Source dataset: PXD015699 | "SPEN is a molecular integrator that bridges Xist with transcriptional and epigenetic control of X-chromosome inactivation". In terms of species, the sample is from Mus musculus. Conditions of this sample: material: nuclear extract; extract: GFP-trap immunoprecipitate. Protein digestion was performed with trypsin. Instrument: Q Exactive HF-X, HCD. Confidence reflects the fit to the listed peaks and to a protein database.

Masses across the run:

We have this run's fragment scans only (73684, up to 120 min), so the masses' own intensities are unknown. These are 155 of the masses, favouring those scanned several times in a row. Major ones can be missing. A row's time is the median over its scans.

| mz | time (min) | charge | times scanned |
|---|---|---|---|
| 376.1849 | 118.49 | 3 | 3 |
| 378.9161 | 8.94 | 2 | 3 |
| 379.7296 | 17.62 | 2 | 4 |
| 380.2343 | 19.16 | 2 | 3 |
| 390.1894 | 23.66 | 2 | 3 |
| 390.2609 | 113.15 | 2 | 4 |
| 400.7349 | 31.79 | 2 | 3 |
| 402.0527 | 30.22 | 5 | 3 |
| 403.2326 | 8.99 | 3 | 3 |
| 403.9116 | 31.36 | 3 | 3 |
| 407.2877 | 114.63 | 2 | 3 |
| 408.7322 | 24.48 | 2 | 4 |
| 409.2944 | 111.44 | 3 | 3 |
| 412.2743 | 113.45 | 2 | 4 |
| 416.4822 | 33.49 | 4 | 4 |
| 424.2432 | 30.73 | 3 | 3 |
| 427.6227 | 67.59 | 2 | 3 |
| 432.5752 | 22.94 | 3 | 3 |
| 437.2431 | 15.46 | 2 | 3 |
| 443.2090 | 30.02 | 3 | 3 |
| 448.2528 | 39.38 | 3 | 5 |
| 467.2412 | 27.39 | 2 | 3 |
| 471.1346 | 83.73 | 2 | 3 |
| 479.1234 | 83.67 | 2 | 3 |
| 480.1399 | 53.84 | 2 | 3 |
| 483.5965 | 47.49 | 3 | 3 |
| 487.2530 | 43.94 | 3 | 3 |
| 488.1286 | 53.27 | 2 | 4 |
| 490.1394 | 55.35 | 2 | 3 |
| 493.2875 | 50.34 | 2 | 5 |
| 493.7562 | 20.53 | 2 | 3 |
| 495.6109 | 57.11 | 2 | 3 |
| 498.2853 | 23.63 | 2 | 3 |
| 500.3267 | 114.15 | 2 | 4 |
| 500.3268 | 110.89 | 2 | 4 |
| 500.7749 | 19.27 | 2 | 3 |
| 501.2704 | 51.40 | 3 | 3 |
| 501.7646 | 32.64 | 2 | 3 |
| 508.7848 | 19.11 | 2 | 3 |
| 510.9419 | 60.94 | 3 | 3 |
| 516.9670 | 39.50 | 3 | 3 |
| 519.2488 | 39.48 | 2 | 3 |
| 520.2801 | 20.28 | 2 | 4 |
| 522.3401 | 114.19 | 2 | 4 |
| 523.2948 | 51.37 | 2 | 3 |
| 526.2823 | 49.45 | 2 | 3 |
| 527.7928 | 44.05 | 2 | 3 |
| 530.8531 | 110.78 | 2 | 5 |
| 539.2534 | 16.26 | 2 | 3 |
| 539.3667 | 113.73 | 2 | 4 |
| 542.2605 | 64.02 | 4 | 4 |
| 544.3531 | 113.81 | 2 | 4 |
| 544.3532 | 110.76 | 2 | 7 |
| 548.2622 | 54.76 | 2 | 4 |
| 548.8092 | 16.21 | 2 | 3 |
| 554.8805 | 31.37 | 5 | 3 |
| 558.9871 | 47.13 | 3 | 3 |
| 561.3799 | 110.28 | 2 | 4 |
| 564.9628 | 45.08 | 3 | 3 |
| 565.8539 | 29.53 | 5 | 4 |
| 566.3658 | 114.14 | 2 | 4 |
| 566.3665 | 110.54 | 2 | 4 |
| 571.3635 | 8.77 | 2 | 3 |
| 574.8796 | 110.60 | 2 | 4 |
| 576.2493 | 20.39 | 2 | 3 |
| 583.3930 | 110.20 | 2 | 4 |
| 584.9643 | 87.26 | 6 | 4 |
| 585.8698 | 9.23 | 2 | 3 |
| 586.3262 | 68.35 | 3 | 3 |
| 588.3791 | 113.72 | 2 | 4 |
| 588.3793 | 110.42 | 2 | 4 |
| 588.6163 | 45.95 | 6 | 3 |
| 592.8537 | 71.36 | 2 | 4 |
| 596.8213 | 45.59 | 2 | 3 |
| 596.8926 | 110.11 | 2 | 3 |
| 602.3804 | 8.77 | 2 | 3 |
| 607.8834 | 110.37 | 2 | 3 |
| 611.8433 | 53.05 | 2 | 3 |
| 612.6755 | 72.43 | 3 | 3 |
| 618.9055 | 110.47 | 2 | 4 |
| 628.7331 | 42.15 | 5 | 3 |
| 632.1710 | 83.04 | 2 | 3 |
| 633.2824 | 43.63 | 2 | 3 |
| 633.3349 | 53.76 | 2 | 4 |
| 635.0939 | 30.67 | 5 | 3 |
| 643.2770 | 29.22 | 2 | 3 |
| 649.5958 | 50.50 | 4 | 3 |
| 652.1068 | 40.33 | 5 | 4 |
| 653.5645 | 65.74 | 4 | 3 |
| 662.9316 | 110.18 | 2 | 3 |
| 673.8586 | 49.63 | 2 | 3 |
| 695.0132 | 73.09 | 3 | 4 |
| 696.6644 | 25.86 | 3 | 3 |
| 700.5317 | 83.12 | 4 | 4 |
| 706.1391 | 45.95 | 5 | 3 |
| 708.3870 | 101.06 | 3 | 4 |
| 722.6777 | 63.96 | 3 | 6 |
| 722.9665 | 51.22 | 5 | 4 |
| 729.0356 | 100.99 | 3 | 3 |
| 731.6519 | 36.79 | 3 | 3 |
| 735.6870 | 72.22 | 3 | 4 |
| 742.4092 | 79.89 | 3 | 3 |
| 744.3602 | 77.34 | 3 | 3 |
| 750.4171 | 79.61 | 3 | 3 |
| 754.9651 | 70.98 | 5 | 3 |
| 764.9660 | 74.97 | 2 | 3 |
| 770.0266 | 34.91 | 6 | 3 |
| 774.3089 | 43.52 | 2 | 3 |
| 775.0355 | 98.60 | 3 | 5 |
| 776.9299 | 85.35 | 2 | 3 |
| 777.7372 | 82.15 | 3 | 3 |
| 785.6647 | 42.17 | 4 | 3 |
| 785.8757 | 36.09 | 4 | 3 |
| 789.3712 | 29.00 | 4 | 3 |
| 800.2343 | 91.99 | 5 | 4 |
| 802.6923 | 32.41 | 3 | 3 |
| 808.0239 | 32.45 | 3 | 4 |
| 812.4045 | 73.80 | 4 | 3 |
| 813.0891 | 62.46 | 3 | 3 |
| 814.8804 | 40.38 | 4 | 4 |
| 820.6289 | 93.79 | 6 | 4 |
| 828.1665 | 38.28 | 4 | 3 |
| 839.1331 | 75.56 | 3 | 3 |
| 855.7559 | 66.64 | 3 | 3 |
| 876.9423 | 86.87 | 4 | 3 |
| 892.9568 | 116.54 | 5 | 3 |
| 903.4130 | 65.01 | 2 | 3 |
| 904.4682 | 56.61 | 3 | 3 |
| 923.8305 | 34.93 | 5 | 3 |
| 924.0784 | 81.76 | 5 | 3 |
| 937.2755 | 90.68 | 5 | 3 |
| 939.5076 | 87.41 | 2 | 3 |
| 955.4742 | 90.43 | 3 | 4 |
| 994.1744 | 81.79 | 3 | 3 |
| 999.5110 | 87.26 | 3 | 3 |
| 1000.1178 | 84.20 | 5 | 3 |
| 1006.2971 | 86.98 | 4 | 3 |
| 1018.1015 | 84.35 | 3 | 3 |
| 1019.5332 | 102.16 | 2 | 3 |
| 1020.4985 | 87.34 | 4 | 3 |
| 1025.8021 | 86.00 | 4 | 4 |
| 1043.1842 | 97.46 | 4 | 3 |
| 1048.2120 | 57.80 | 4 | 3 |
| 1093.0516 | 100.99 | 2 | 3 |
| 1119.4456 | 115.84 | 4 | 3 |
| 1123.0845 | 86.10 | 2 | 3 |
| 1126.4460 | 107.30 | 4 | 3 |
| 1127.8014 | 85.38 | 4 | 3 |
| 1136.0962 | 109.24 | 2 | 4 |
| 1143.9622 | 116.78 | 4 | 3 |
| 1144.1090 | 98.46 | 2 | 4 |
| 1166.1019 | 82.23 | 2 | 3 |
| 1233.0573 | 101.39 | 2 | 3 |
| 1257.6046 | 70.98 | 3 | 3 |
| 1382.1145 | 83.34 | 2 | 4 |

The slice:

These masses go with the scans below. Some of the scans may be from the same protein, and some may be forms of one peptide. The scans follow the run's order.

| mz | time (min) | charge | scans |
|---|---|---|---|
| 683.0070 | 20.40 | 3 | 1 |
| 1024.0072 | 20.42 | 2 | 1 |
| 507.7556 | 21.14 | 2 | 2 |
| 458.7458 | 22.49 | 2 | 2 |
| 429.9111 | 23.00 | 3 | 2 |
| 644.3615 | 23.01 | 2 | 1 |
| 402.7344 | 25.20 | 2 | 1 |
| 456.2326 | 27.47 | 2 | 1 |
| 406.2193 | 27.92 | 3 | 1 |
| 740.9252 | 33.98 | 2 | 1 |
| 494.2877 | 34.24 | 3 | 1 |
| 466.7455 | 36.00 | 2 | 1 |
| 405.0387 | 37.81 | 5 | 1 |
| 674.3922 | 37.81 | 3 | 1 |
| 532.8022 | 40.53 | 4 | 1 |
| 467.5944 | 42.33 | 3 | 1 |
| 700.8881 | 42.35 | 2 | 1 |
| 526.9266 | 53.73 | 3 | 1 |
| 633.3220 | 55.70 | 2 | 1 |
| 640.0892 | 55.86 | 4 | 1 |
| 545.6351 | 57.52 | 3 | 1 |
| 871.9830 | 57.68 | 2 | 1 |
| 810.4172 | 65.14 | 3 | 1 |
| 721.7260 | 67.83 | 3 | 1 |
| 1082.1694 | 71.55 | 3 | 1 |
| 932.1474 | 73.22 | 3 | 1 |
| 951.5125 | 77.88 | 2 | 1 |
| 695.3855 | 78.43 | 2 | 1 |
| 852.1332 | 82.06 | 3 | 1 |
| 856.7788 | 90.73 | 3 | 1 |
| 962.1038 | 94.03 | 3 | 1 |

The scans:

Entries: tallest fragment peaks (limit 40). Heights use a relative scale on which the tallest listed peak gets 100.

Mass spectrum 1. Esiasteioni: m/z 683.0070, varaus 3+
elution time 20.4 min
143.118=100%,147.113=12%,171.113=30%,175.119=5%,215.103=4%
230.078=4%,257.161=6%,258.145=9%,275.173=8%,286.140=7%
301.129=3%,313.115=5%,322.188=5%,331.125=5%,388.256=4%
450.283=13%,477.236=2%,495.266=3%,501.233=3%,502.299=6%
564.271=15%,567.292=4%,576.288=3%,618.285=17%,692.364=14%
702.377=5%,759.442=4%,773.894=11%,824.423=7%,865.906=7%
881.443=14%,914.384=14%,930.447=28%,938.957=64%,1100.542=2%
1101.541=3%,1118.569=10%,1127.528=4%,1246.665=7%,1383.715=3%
ID: AVDNTYHKETEKENLQK
Probability correct: 0.99
Annotated peaks: a2 143.118, y15^2+ 938.957, b2 171.113, y15-NH3^2+ 930.447, y11^2+ 692.364, y14^2+ 881.443, y1 147.113, y12^2+ 773.894, y9 1118.569, a3 258.145, y2 275.173, b3 286.140, y10 1246.665, y13^2+ 824.423, y4 502.299, y2-H2O 257.161, int DNT-H2O 313.115, int DNT 331.125, int DN 230.078, int VD 215.103, y6 759.442, y3 388.256, y11 1383.715, int YH 301.129, y8^2+ 495.266, b5 501.233, y9-NH3 1101.541

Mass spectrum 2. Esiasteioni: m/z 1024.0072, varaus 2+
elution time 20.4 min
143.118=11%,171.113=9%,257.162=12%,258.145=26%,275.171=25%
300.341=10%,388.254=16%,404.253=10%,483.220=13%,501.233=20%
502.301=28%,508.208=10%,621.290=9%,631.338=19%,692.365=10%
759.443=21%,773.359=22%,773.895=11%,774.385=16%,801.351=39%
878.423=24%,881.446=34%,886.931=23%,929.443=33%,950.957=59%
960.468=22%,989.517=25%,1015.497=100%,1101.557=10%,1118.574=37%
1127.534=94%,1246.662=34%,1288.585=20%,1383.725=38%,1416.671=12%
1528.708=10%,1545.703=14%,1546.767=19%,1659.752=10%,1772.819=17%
The same neutral mass as scan 1, in a different charge state and at about the same time. Shared peaks include that scan's y4, y6, y9, y10, y11, y11^2+, y12^2+ and y14^2+.
ID: AVDNTYHKETEKENLQK
Probability correct: 0.99
Annotated peaks: precursor-NH3^2+ 1015.497, b16^2+ 950.957, b7 801.351, y11 1383.725, y9 1118.574, y14^2+ 881.446, y10 1246.662, b8 929.443, y4 502.301, a3 258.145, y2 275.171, y8 989.517, b15-NH3^2+ 878.423, b15^2+ 886.931, b13^2+ 773.359, y6 759.443, b5 501.233, b11 1288.585, y5 631.338, y12 1546.767, b15 1772.819, y3 388.254, b13 1545.703, b5-H2O 483.220, y2-H2O 257.162, b12 1416.671, y12^2+ 773.895, a2 143.118, b14 1659.752, y9-NH3 1101.557, b13-NH3 1528.708, y11^2+ 692.365, b2 171.113

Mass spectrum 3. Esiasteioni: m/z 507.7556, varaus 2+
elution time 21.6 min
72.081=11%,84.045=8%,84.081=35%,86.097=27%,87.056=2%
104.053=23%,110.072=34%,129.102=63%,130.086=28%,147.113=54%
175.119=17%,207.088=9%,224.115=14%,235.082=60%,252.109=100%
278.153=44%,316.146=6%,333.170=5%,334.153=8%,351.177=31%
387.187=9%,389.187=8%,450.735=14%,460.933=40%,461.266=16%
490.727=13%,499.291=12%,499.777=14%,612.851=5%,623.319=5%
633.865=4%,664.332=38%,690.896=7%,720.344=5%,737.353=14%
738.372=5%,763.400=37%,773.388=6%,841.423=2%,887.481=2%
ID: NHVASVEMK
Probability correct: 0.99
Annotated peaks: b2 252.109, y1-H2O 129.102, b2-NH3 235.082, y1 147.113, y2 278.153, y6 664.332, y7 763.400, K-NH3 immonium 84.081, H immonium 110.072, b3 351.177, y1-NH3 130.086, M immonium 104.053, a2 224.115, y8^2+ 450.735, b7 737.353, V immonium 72.081, int ASVE 387.187, y3-H2O 389.187, b3-NH3 334.153, E-H2O immonium 84.045, b3-H2O 333.170, a1 87.056

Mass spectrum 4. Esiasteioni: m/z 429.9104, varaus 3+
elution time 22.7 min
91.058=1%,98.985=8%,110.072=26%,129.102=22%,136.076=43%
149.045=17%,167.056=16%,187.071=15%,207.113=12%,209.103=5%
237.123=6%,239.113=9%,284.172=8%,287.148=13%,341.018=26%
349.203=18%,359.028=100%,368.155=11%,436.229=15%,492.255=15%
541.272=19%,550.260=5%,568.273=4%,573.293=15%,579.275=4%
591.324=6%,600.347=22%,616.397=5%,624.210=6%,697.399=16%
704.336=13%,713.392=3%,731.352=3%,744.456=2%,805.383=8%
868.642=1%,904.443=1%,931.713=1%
ID: HTVPGVPPAREK
Probability correct: 0.90
Annotated peaks: H immonium 110.072, y1-H2O 129.102, y5 600.347, y6^2+ 349.203, y6 697.399, b5 492.255, b2 239.113, b6 591.324

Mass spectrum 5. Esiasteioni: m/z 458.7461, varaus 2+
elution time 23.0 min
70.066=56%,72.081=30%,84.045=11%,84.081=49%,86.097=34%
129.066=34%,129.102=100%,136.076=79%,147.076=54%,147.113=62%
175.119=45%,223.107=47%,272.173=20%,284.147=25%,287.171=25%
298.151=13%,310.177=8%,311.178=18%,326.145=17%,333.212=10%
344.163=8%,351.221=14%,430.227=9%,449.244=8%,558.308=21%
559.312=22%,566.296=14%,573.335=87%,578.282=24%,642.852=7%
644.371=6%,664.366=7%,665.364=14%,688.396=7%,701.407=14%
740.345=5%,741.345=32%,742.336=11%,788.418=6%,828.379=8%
ID: AGSGAPLTSR
Probability correct: 0.99
Annotated peaks: y5 573.335, P immonium 70.066, y1 175.119, b2 129.066, L/I immonium 86.097, y5^2+ 287.171, b5-H2O 326.145, y8 788.418, y6 644.371

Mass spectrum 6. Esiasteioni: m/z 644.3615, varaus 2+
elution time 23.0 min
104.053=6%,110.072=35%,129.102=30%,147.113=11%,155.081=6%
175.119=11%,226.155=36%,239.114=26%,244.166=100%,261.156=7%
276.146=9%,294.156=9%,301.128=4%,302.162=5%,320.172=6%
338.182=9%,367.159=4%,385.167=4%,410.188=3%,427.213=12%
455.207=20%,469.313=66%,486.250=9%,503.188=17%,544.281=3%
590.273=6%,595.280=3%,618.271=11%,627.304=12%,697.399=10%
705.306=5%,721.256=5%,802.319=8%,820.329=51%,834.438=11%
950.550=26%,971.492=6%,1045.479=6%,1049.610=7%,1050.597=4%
ID: HTVPGVPPAREK
Probability correct: 0.90
Annotated peaks: H immonium 110.072, y1-H2O 129.102, b2 239.114, y9 950.550, y1 147.113, y6 697.399, b3 338.182, y10 1049.610, b3-H2O 320.172
Looks chimeric with: VSMHYSDPKPK, 2+, precursor 644.82. Ions: y2 244.166, b4 455.207, y4 469.313, b5 618.271, b6 705.306, b7 820.329, y7 834.438, y8 971.492, b9 1045.479

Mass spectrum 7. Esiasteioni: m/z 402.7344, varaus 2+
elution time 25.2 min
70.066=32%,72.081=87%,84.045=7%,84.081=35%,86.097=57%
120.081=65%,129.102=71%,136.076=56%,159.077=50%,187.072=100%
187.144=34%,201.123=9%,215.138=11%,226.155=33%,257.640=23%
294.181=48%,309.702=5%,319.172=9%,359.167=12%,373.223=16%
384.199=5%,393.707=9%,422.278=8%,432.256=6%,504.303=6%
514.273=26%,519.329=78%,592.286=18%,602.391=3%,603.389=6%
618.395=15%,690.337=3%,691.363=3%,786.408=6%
ID: GEVPKFK
Probability correct: 0.95
Annotated peaks: b2 187.072, V immonium 72.081, y4 519.329, y1-H2O 129.102, F immonium 120.081, a2 159.077, y2 294.181, K-NH3 immonium 84.081, int PK 226.155, P immonium 70.066, int PKF 373.223, y5 618.395, y3 422.278, E-H2O immonium 84.045, y5^2+ 309.702

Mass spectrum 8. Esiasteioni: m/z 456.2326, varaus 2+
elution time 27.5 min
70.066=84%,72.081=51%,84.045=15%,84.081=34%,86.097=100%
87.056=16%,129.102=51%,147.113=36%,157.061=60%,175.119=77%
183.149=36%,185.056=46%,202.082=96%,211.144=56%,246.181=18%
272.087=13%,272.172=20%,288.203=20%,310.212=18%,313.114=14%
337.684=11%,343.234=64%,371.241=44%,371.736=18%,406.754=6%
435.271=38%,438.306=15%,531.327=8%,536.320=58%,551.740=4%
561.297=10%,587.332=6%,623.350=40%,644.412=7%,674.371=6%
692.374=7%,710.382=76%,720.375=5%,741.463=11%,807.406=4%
ID: SNSSTFIR
Probability correct: 0.99
Annotated peaks: L/I immonium 86.097, b2 202.082, y1 175.119, y6 710.382, y4 536.320, b2-NH3 185.056, y5 623.350, y3 435.271, y2 288.203, N immonium 87.056, b3-NH3 272.087, y6-H2O 692.374, y7-NH3 807.406

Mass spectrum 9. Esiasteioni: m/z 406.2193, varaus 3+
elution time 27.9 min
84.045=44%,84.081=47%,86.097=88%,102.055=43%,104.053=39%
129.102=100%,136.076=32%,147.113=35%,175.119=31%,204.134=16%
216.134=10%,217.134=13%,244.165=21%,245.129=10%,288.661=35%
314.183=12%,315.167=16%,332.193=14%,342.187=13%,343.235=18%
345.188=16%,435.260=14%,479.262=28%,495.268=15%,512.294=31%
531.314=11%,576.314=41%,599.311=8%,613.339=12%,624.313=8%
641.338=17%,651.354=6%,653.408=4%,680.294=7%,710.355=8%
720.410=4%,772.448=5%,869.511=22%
ID: QRGIGEPFQGK
Probability correct: 0.99
Annotated peaks: y1-H2O 129.102, L/I immonium 86.097, K-NH3 immonium 84.081, E-H2O immonium 84.045, E immonium 102.055, y5 576.314, y5^2+ 288.661, y1 147.113, b5 512.294, y4 479.262, b6 641.338, y2 204.134, y3-NH3 315.167, b5-NH3 495.268, y3 332.193, b3 342.187, y3-H2O 314.183, a6 613.339, b6-NH3 624.313

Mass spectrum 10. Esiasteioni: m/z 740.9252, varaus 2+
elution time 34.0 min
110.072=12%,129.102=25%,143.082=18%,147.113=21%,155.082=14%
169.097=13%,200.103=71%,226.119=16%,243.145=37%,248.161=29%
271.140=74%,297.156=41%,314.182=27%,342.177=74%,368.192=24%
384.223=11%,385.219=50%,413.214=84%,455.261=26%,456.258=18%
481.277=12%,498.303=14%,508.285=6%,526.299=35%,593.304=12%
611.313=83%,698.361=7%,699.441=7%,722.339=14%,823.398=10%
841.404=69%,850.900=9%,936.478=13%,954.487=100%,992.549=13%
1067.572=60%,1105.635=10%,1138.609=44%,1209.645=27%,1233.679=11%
ID: IARDPQTPILQTK
Probability correct: 0.90
Annotated peaks: y2 248.161, y1-H2O 129.102, y1 147.113, b4 456.258, b9 992.549, b10 1105.635, y6 699.441
Looks chimeric with: AAGAAAIITEPEHTK, 2+, precursor 740.39. Ions: b2 143.082, b3 200.103, b4 271.140, b5 342.177, y3 385.219, b6 413.214, b7 526.299, y5 611.313, y7 841.404, y8 954.487, y9 1067.572, y10 1138.609, y11 1209.645

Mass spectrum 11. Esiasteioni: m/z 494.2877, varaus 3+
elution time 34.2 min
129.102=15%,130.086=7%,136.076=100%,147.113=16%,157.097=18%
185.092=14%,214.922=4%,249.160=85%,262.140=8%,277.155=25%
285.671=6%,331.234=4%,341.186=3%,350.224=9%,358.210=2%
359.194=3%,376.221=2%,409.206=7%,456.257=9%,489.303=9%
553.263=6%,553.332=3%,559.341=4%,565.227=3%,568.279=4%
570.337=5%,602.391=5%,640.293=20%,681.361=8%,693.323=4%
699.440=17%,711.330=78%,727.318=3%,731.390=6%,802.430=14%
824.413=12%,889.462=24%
The same neutral mass as scan 10, in a different charge state and at about the same time. Shared peaks include that scan's b4, y1 and y6.
ID: IARDPQTPILQTK
Probability correct: 0.99
Annotated peaks: b5^2+ 277.155, y6 699.440, y1 147.113, y1-H2O 129.102, b4 456.257, y6^2+ 350.224, y4 489.303, b6 681.361, y1-NH3 130.086, y5 602.391, b10^2+ 553.332, y3-NH3 359.194, b6^2+ 341.186, y3 376.221, y3-H2O 358.210

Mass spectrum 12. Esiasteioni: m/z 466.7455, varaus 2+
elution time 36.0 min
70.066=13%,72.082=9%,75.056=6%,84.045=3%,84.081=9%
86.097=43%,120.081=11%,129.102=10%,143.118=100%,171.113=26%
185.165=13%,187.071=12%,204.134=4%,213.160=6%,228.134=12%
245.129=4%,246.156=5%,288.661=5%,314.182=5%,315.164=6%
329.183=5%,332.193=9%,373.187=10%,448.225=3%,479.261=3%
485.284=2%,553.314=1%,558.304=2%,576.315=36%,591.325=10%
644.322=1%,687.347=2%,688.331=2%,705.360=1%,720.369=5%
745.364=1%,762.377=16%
Relative to scan 9, this peptide measures about 284.16 Da lighter. Recurring here: that scan's y2, y3, y4, y5 and y5^2+. Moved by the same mass: that scan's b5 to 228.134 (b3 here).
ID: GIGEPFQGK
Probability correct: 0.99
Annotated peaks: a2 143.118, L/I immonium 86.097, y5 576.315, b2 171.113, y7 762.377, P immonium 70.066, b3 228.134, int GE 187.071, F immonium 120.081, int PFQ 373.187, y1-H2O 129.102, K-NH3 immonium 84.081, y3 332.193, y3-NH3 315.164, y5^2+ 288.661, y3-H2O 314.182, int PF 245.129, y2 204.134, y4 479.261, E-H2O immonium 84.045, y6-NH3 688.331, y6-H2O 687.347, y6 705.360

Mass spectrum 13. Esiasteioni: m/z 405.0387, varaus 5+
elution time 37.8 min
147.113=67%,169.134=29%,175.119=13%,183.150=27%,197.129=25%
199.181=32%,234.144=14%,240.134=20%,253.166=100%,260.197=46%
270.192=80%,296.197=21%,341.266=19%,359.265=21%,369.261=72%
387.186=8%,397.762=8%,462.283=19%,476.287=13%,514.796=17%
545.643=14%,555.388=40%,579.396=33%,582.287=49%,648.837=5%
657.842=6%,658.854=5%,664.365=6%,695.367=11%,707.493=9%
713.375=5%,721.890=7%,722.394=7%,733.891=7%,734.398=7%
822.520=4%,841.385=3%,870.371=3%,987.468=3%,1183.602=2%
ID: IRVPIKDEEEEKPVVIK
Probability correct: 0.99
Annotated peaks: b2-NH3 253.166, b2 270.192, b3 369.261, y1 147.113, y2 260.197, y5 555.388, b5 579.396, int VP-CO 169.134, int VP 197.129, int PVV 296.197, y3 359.265, a3 341.266, y8-H2O^2+ 462.283, b8^2+ 476.287, b6 707.493, y7-H2O^2+ 397.762, int EEK 387.186, y12^2+ isotope 722.394, b12^2+ isotope 734.398, y12^2+ 721.890, b12^2+ 733.891, y11^2+ 657.842, y12-NH3^2+ 713.375, y11-H2O^2+ 648.837, b7 822.520

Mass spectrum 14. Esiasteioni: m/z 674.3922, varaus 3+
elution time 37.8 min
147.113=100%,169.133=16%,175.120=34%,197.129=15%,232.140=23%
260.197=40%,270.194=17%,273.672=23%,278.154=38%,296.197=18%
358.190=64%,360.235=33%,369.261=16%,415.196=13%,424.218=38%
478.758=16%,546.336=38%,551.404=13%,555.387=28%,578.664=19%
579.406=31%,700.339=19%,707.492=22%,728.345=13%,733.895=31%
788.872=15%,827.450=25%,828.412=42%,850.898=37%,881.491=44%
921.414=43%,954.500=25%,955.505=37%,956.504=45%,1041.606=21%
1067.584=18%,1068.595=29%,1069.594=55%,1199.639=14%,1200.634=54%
The same neutral mass as scan 13, at another charge and at about the same time. Shared peaks include that scan's b2, b3, b6, b12^2+, y1, y2 and y5.
ID: IRVPIKDEEEEKPVVIK
Probability correct: 0.99
Annotated peaks: y1 147.113, b15^2+ 881.491, y2 260.197, b12^2+ 733.895, y5 555.387, b6 707.492, int PVV 296.197, b2 270.194, b3 369.261

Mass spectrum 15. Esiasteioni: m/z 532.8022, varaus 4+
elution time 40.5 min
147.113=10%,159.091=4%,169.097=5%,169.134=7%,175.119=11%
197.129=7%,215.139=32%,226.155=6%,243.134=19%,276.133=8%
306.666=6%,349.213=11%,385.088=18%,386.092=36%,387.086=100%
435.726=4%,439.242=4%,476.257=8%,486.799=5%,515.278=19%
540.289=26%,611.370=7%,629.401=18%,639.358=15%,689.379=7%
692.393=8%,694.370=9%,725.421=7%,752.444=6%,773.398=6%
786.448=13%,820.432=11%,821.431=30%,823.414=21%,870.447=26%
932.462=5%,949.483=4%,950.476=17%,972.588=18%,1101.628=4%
ID: ARPNTVIFQEPFVPKKEK
Probability correct: 0.90
Annotated peaks: b5 540.289, y8 972.588, y5 629.401, b6 639.358, y13-NH3^2+ 786.448, y1 147.113, b7 752.444, y8^2+ 486.799, b4 439.242, y9 1101.628

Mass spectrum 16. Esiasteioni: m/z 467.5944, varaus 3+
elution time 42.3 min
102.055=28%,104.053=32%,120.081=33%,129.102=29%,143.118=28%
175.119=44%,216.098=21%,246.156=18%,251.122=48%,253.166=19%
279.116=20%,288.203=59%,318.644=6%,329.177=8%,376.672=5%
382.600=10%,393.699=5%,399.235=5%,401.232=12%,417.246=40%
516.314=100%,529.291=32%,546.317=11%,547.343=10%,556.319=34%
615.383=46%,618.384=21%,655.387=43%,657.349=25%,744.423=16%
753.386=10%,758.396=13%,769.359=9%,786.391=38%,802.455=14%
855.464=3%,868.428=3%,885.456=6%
ID: LRMQQEVVELR
Probability correct: 0.99
Annotated peaks: y4 516.314, y2 288.203, y5 615.383, y1 175.119, y3 417.246, b6 786.391, b4 529.291, M immonium 104.053, E immonium 102.055, b5 657.349, b2-NH3 253.166, y6 744.423, a6 758.396, b3 401.232, b6-NH3 769.359, b5^2+ 329.177, b7 885.456, y3-H2O 399.235, b6^2+ 393.699, b7-NH3 868.428, y7-NH3 855.464

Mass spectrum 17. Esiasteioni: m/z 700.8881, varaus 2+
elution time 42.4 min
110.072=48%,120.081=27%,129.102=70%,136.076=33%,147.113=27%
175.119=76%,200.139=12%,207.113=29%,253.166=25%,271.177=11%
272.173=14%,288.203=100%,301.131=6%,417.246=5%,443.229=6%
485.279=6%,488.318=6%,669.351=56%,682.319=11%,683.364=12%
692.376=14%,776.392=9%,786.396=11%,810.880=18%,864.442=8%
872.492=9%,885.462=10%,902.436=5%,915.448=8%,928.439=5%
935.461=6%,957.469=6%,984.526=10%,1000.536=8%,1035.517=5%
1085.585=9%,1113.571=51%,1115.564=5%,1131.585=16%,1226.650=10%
The same neutral mass as scan 16, in a different charge state and at about the same time. Recurring here: that scan's b6, b7, y1, y2 and y3.
ID: LRMQQEVVELR
Probability correct: 0.99
Annotated peaks: y2 288.203, y1 175.119, b9 1113.571, b2-NH3 253.166, y9 1131.585, precursor-NH3^2+ 692.376, y2-NH3 271.177, b6 786.396, b8 984.526, b7 885.462, b10 1226.650, y7 872.492, y8 1000.536, b7^2+ 443.229, y3 417.246

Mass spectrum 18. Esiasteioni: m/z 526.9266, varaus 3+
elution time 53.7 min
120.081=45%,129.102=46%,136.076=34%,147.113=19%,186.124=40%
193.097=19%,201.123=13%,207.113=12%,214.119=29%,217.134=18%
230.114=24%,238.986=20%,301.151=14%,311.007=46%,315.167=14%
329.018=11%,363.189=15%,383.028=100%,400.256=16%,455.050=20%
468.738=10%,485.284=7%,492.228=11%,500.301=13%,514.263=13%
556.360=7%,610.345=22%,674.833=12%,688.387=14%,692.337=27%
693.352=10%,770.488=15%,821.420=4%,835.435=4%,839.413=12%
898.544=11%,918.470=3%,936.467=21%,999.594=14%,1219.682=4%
ID: NVTQAEPFSLETDK
Probability correct: 0.99
Annotated peaks: y1-H2O 129.102, F immonium 120.081, a2 186.124, b2 214.119, y8 936.467, y1 147.113, y3 363.189, int TQA 301.151, b3 315.167, b5 514.263, y7 839.413, y4 492.228, y8^2+ 468.738
Looks chimeric with: VNNSSLIGVGYTQTLRPGVK, 4+, precursor 526.54. Ions: y4 400.256, y5 556.360, y7 770.488, y8 898.544, y9 999.594, y11 1219.682

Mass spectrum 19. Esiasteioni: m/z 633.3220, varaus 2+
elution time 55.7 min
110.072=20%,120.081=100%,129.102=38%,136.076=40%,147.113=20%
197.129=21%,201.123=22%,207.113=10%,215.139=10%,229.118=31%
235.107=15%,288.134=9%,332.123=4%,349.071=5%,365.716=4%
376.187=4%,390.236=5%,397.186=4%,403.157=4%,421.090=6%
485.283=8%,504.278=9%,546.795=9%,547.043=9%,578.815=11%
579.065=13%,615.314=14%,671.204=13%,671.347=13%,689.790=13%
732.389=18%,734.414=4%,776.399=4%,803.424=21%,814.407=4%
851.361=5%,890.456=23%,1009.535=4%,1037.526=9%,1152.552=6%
ID: LDFSAVENGSVK
Probability correct: 0.99
Annotated peaks: F immonium 120.081, y1-H2O 129.102, b2 229.118, y9 890.456, a2 201.123, y8 803.424, y1 147.113, y7 732.389, int FS 235.107, b6-H2O 615.314, int FS-CO 207.113, y10 1037.526, y5 504.278, y11 1152.552, y4 390.236, b3 376.187

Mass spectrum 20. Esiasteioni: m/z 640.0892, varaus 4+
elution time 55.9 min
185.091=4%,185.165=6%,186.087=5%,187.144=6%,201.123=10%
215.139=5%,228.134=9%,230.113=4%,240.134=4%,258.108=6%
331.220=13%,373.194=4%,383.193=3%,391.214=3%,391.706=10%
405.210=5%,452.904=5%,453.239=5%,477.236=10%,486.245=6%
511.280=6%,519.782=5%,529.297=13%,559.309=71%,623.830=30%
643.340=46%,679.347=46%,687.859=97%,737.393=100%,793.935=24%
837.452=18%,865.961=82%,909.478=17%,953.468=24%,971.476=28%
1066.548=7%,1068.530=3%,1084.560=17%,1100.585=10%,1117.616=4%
ID: KSLAENPSGSLVQEPFQLATERR
Probability correct: 0.99
Annotated peaks: y12^2+ 737.393, y11^2+ 687.859, y15^2+ 865.961, y9^2+ 559.309, b6 643.340, y11-NH3^2+ 679.347, y10^2+ 623.830, b10 971.476, b10-H2O 953.468, y13^2+ 793.935, y14^2+ 837.452, y16^2+ 909.478, b11 1084.560, b5 529.297, y2 331.220, b10-H2O^2+ 477.236, int SL 201.123, y9-NH3 1100.585, int VQ 228.134, b11-H2O 1066.548, int QE 258.108, b10^2+ 486.245, b8-H2O^2+ 405.210, y9 1117.616, int QE-CO 230.113, int PS 185.091

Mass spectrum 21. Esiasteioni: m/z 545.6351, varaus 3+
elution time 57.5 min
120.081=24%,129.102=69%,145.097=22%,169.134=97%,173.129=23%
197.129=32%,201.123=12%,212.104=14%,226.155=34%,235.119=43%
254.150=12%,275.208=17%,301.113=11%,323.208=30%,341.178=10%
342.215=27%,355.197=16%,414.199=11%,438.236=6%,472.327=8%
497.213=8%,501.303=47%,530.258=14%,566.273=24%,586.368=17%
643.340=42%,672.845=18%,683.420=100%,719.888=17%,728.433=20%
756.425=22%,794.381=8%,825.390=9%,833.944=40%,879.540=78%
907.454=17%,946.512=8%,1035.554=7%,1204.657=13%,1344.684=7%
ID: PVPHFDTINLPEKK
Probability correct: 0.90
Annotated peaks: a2 169.134, y1-H2O 129.102, y4 501.303, b2 197.129, F immonium 120.081, y6 728.433, y12^2+ 719.888, y2 275.208, int PEK 355.197, y10 1204.657, int PHFD 497.213, b7 794.381

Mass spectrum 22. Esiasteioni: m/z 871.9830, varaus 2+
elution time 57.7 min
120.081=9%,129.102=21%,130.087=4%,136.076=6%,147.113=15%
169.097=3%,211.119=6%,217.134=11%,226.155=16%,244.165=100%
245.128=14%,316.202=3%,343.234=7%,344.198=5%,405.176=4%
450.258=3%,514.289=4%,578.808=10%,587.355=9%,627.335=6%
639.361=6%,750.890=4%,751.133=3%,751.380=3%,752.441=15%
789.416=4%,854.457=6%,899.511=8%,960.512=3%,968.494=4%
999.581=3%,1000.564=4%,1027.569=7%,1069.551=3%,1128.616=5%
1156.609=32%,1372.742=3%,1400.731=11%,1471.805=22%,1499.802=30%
Compared with scan 15, the neutral mass is about 385.23 Da lighter. Shared peaks include that scan's b6, b7 and y1. Shifted by that mass: scan 15's y5 to 244.165 (y2 here), y8 to 587.355 (y5 here).
ID: ARPNTVIFQEPFVPK
Probability correct: 0.99
Annotated peaks: y2 244.165, b10 1156.609, b13 1499.802, a13 1471.805, y1-H2O 129.102, y2-H2O 226.155, y1 147.113, b7 752.441, int PF 245.128, int PF-CO 217.134, b12 1400.731, b10^2+ 578.808, F immonium 120.081, y5 587.355, b8 899.511, y3 343.234, b9 1027.569, b2-NH3 211.119, b6 639.361, b11^2+ 627.335, int PFV 344.198, a10 1128.616, int FQE 405.176, y1-NH3 130.087, b9^2+ 514.289, a12 1372.742, b8^2+ 450.258

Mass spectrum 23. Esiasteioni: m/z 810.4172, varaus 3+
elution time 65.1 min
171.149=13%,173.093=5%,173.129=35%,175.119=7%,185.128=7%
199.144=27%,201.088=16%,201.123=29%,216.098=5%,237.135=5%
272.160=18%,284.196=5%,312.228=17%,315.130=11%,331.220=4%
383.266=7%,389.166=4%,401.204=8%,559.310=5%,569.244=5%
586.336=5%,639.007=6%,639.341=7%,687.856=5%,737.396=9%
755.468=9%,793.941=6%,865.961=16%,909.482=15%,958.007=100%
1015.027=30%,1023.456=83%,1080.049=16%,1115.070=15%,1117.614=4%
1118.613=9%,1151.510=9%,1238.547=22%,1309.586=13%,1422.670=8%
Against scan 20, the neutral mass is about 128.10 Da lighter. Shared peaks include that scan's y2, y9, y9^2+, y11^2+, y12^2+, y13^2+, y15^2+ and y16^2+. Moved by the same mass: that scan's b5 to 401.204 (b4 here).
ID: SLAENPSGSLVQEPFQLATERR
Probability correct: 0.99
Annotated peaks: y17^2+ 958.007, a2 173.129, y18^2+ 1015.027, b2 201.123, b3 272.160, int AE 201.088, y15^2+ 865.961, y16^2+ 909.482, y20^2+ 1115.070, int AEN 315.130, y12^2+ 737.396, b4 401.204, y1 175.119, int LA 185.128, y13^2+ 793.941, y11^2+ 687.856, y9^2+ 559.310, int AT 173.093, y9 1117.614, y2 331.220
Looks chimeric with: VVLASQPDLECGFSR, 2+, precursor 810.90. Ions: b2 199.144, b3 312.228, b4 383.266, y9 1023.456, y10 1151.510, y11 1238.547, y12 1309.586, y13 1422.670

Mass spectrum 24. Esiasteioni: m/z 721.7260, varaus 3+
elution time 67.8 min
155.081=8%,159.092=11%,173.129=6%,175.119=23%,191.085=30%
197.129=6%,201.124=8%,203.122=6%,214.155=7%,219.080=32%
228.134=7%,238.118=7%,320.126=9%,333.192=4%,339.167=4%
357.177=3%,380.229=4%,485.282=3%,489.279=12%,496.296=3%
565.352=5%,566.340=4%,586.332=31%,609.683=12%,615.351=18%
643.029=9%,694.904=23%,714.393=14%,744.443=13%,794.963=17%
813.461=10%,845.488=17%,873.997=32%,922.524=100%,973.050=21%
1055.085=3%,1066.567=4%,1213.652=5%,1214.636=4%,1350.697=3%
ID: SMTPGTTVGSILRNPIYTVR
Probability correct: 0.90
Annotated peaks: y17^2+ 922.524, y16^2+ 873.997, b2 219.080, a2 191.085, y12^2+ 694.904, y1 175.119, y18^2+ 973.050, y17^3+ 615.351, y14^2+ 794.963, y15^2+ 845.488, y13^2+ 744.443, b3 320.126, int TV 201.124, int PG 155.081, int TV-CO 173.129, y9^2+ 566.340, int TPGT 357.177

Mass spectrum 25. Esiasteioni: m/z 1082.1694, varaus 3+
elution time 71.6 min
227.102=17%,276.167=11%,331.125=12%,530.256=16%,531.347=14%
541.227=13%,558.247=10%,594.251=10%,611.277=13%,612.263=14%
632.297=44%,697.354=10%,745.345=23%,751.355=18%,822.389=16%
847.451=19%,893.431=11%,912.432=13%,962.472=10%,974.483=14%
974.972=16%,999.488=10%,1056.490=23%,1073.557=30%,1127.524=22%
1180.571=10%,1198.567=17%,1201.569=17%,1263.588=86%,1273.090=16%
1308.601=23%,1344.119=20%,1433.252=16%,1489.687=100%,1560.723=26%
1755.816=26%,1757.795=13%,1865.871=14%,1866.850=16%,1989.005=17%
ID: TNDGGLAAGSPAMHVASFAPEPCTDNSDSLIAK
Probability correct: 0.90
Annotated peaks: y14 1489.687, y12 1263.588, y12^2+ 632.297, y15 1560.723, b19 1755.816, y26^2+ 1308.601, y14^2+ 745.345, y27^2+ 1344.119, y8 847.451, int PE 227.102, a6 530.256, y25^2+ 1273.090, y5 531.347, y18 1865.871, b7-NH3 612.263, b6-NH3 541.227, b7-H2O 611.277, b3 331.125, b6 558.247, y9 962.472

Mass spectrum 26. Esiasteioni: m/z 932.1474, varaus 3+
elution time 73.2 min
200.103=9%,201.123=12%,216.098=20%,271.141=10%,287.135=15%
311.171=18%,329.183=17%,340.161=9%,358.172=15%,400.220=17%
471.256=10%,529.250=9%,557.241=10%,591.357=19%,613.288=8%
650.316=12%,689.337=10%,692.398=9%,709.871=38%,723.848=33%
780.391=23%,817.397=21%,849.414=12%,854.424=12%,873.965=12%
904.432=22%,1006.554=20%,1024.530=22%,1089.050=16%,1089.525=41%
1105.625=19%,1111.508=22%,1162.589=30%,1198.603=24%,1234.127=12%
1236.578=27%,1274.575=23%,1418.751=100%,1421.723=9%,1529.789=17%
ID: LSQAAFETAESLQPTDVGKETPFSLK
Probability correct: 0.90
Annotated peaks: y13 1418.751, y21^2+ 1162.589, y19^2+ 1024.530, int SQ 216.098, y9 1006.554, y10 1105.625, b3-H2O 311.171, y14-NH3 1529.789, b3 329.183, b4 400.220, y20^2+ 1089.050, int SQAA 358.172, int SQA 287.135, b2 201.123, y16^2+ 873.965, b5 471.256, int QAA 271.141, y6 692.398, int QA 200.103

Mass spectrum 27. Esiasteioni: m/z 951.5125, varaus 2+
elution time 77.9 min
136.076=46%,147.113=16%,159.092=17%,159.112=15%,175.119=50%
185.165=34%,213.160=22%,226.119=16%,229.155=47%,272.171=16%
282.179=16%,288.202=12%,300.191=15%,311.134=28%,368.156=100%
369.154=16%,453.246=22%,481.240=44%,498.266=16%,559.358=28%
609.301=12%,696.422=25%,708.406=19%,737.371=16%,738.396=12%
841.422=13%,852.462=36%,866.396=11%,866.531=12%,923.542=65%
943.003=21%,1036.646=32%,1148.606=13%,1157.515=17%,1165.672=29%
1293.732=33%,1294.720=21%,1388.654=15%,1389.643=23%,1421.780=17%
ID: (pyro)-QAQGLQQELGGLHSALLR
Probability correct: 0.99
Annotated peaks: b4 368.156, y9 923.542, y1 175.119, b5 481.240, y12 1293.732, y10 1036.646, y11 1165.672, b3 311.134, y5 559.358, y6 696.422, a5 453.246, precursor-NH3^2+ 943.003, y13 1421.780, b7 737.371, y8 866.531, y2 288.202, b6 609.301, b8 866.396

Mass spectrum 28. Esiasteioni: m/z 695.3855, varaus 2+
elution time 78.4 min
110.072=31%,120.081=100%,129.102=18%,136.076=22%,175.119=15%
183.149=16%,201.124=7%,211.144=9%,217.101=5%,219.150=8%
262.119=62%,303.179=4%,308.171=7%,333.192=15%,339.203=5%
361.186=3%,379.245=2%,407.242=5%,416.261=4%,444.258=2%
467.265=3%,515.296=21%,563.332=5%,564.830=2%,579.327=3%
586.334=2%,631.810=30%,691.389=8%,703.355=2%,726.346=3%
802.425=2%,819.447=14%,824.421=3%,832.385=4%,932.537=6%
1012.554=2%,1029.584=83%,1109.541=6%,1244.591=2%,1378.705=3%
ID: GGFVPLQQFLQR
Probability correct: 0.99
Annotated peaks: F immonium 120.081, y8 1029.584, b3 262.119, y8^2+ 515.296, int PL-CO 183.149, y1 175.119, a4 333.192, y6 819.447, int PL 211.144, y5 691.389, y7 932.537, y4 563.332, int PLQ 339.203, y2 303.179, y3 416.261, b4 361.186, int PLQQ 467.265, y8-NH3 1012.554, y9^2+ 564.830, y6-NH3 802.425

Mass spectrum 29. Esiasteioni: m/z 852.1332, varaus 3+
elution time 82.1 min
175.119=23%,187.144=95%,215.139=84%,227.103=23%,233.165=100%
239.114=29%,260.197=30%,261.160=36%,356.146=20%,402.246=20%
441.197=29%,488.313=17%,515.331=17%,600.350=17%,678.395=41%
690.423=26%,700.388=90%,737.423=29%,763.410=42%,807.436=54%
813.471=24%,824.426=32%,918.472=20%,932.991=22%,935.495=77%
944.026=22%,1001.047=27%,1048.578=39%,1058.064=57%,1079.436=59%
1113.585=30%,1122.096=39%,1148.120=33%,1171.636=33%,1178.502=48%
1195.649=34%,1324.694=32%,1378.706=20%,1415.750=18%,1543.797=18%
ID: FISTKLPDKTVEFLQEYIINR
Probability correct: 0.99
Annotated peaks: a2 233.165, y7 935.495, y6 807.436, y5 678.395, y8 1048.578, b2 261.160, y9 1195.649, y10 1324.694, b6 690.423, y1 175.119, y15^2+ 932.991, y7-NH3 918.472, y3 402.246, y4 515.331

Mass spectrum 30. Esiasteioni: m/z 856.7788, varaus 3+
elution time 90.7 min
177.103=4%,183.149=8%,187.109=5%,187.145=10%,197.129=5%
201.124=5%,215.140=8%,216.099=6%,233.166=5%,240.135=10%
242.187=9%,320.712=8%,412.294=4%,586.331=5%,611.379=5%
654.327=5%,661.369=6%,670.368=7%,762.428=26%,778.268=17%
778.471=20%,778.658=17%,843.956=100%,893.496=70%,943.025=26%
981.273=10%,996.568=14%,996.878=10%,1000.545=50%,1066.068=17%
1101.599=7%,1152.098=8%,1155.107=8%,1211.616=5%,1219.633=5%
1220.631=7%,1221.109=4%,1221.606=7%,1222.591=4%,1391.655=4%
ID: unknown

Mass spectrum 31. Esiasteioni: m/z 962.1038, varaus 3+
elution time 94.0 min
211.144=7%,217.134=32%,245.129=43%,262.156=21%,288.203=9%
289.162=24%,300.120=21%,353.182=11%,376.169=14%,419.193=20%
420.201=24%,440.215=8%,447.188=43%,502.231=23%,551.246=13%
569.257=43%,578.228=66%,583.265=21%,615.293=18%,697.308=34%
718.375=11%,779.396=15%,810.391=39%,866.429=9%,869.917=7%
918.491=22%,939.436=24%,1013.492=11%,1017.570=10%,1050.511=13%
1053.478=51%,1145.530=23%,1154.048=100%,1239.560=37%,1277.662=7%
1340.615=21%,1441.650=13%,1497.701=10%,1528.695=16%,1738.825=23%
ID: SDPFMPPSASEPLSTTWNELNYMGGR
Probability correct: 0.99
Annotated peaks: y21^2+ 1154.048, b5 578.228, y9 1053.478, b4 447.188, int PF 245.129, int PPSASE 569.257, y7 810.391, y10 1239.560, y6 697.308, int PF-CO 217.134, y4 420.201, y3 289.162, y8 939.436, y15 1738.825, y21-NH3^2+ 1145.530, b3 300.120, y5 583.265, y11 1340.615, a4 419.193, y13 1528.695, int PFM 376.169, y12 1441.650, int PPSA 353.182, int PPSAS 440.215, int PL 211.144, y15^2+ 869.917

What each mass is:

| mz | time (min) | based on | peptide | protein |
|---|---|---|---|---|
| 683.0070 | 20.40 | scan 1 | AVDNTYHKETEKENLQK | Tpx2 |
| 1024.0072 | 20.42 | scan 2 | AVDNTYHKETEKENLQK | Tpx2 |
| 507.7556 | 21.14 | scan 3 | NHVASVEMK | Tpx2 |
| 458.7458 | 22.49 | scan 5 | AGSGAPLTSR | Vrtn |
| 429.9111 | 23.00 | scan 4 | HTVPGVPPAREK | Tpx2 |
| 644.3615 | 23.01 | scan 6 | HTVPGVPPAREK | Tpx2 |
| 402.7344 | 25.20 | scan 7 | GEVPKFK | Tpx2 |
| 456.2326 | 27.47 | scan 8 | SNSSTFIR | Akap8 |
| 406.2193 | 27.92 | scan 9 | QRGIGEPFQGK | Tpx2 |
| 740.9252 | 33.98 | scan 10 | IARDPQTPILQTK | Tpx2 |
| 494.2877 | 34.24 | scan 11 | IARDPQTPILQTK | Tpx2 |
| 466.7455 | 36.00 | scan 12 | GIGEPFQGK | Tpx2 |
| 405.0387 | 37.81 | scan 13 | IRVPIKDEEEEKPVVIK | Tpx2 |
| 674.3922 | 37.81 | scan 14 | IRVPIKDEEEEKPVVIK | Tpx2 |
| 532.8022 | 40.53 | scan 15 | ARPNTVIFQEPFVPKKEK | Tpx2 |
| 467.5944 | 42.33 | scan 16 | LRMQQEVVELR | Tpx2 |
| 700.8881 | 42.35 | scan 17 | LRMQQEVVELR | Tpx2 |
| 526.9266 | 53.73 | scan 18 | NVTQAEPFSLETDK | Tpx2 |
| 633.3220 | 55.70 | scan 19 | LDFSAVENGSVK | Vrk1 |
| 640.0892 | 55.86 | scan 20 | KSLAENPSGSLVQEPFQLATERR | Tpx2 |
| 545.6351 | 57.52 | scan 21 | PVPHFDTINLPEKK | Tpx2 |
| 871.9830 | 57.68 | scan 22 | ARPNTVIFQEPFVPK | Tpx2 |
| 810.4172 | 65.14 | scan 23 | SLAENPSGSLVQEPFQLATERR | Tpx2 |
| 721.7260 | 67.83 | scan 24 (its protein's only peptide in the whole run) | SMTPGTTVGSILRNPIYTVR | Dlg5 (rests on one peptide) |
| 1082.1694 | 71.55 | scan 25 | TNDGGLAAGSPAMHVASFAPEPCTDNSDSLIAK | Akap8 |
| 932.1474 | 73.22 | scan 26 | LSQAAFETAESLQPTDVGKETPFSLK | Vrtn |
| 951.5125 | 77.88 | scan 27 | (pyro)-QAQGLQQELGGLHSALLR | Ints2 |
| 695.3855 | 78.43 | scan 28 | GGFVPLQQFLQR | Vrtn |
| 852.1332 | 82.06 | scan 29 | FISTKLPDKTVEFLQEYIINR | Akap8 |
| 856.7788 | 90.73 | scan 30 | unknown | - |
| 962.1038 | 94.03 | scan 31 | SDPFMPPSASEPLSTTWNELNYMGGR | Akap8 |

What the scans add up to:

- Scans 1, 2, 3, 4, 6, 7, 9, 10, 11, 12, 13, 14, 15, 16, 17, 18, 20, 21, 22 and 23: 15 peptides of Targeting protein for Xklp2 (Tpx2, A2APB8). These scans cover residues 48-58, 76-92, 136-144, 196-207, 221-231, 363-375, 495-511, 560-566, 569-582, 585-598 and 626-666 of its 745 residues.
- Scans 5, 26 and 28: 3 peptides of Vertnin (Vrtn, Q3SYK4). These scans cover residues 327-338, 458-483 and 494-503 of its 740 residues.
- Scans 8, 25, 29 and 31: 4 peptides of A-kinase anchor protein 8 (Akap8, Q9DBR0). These scans cover residues 63-95, 199-232 and 417-437 of its 687 residues.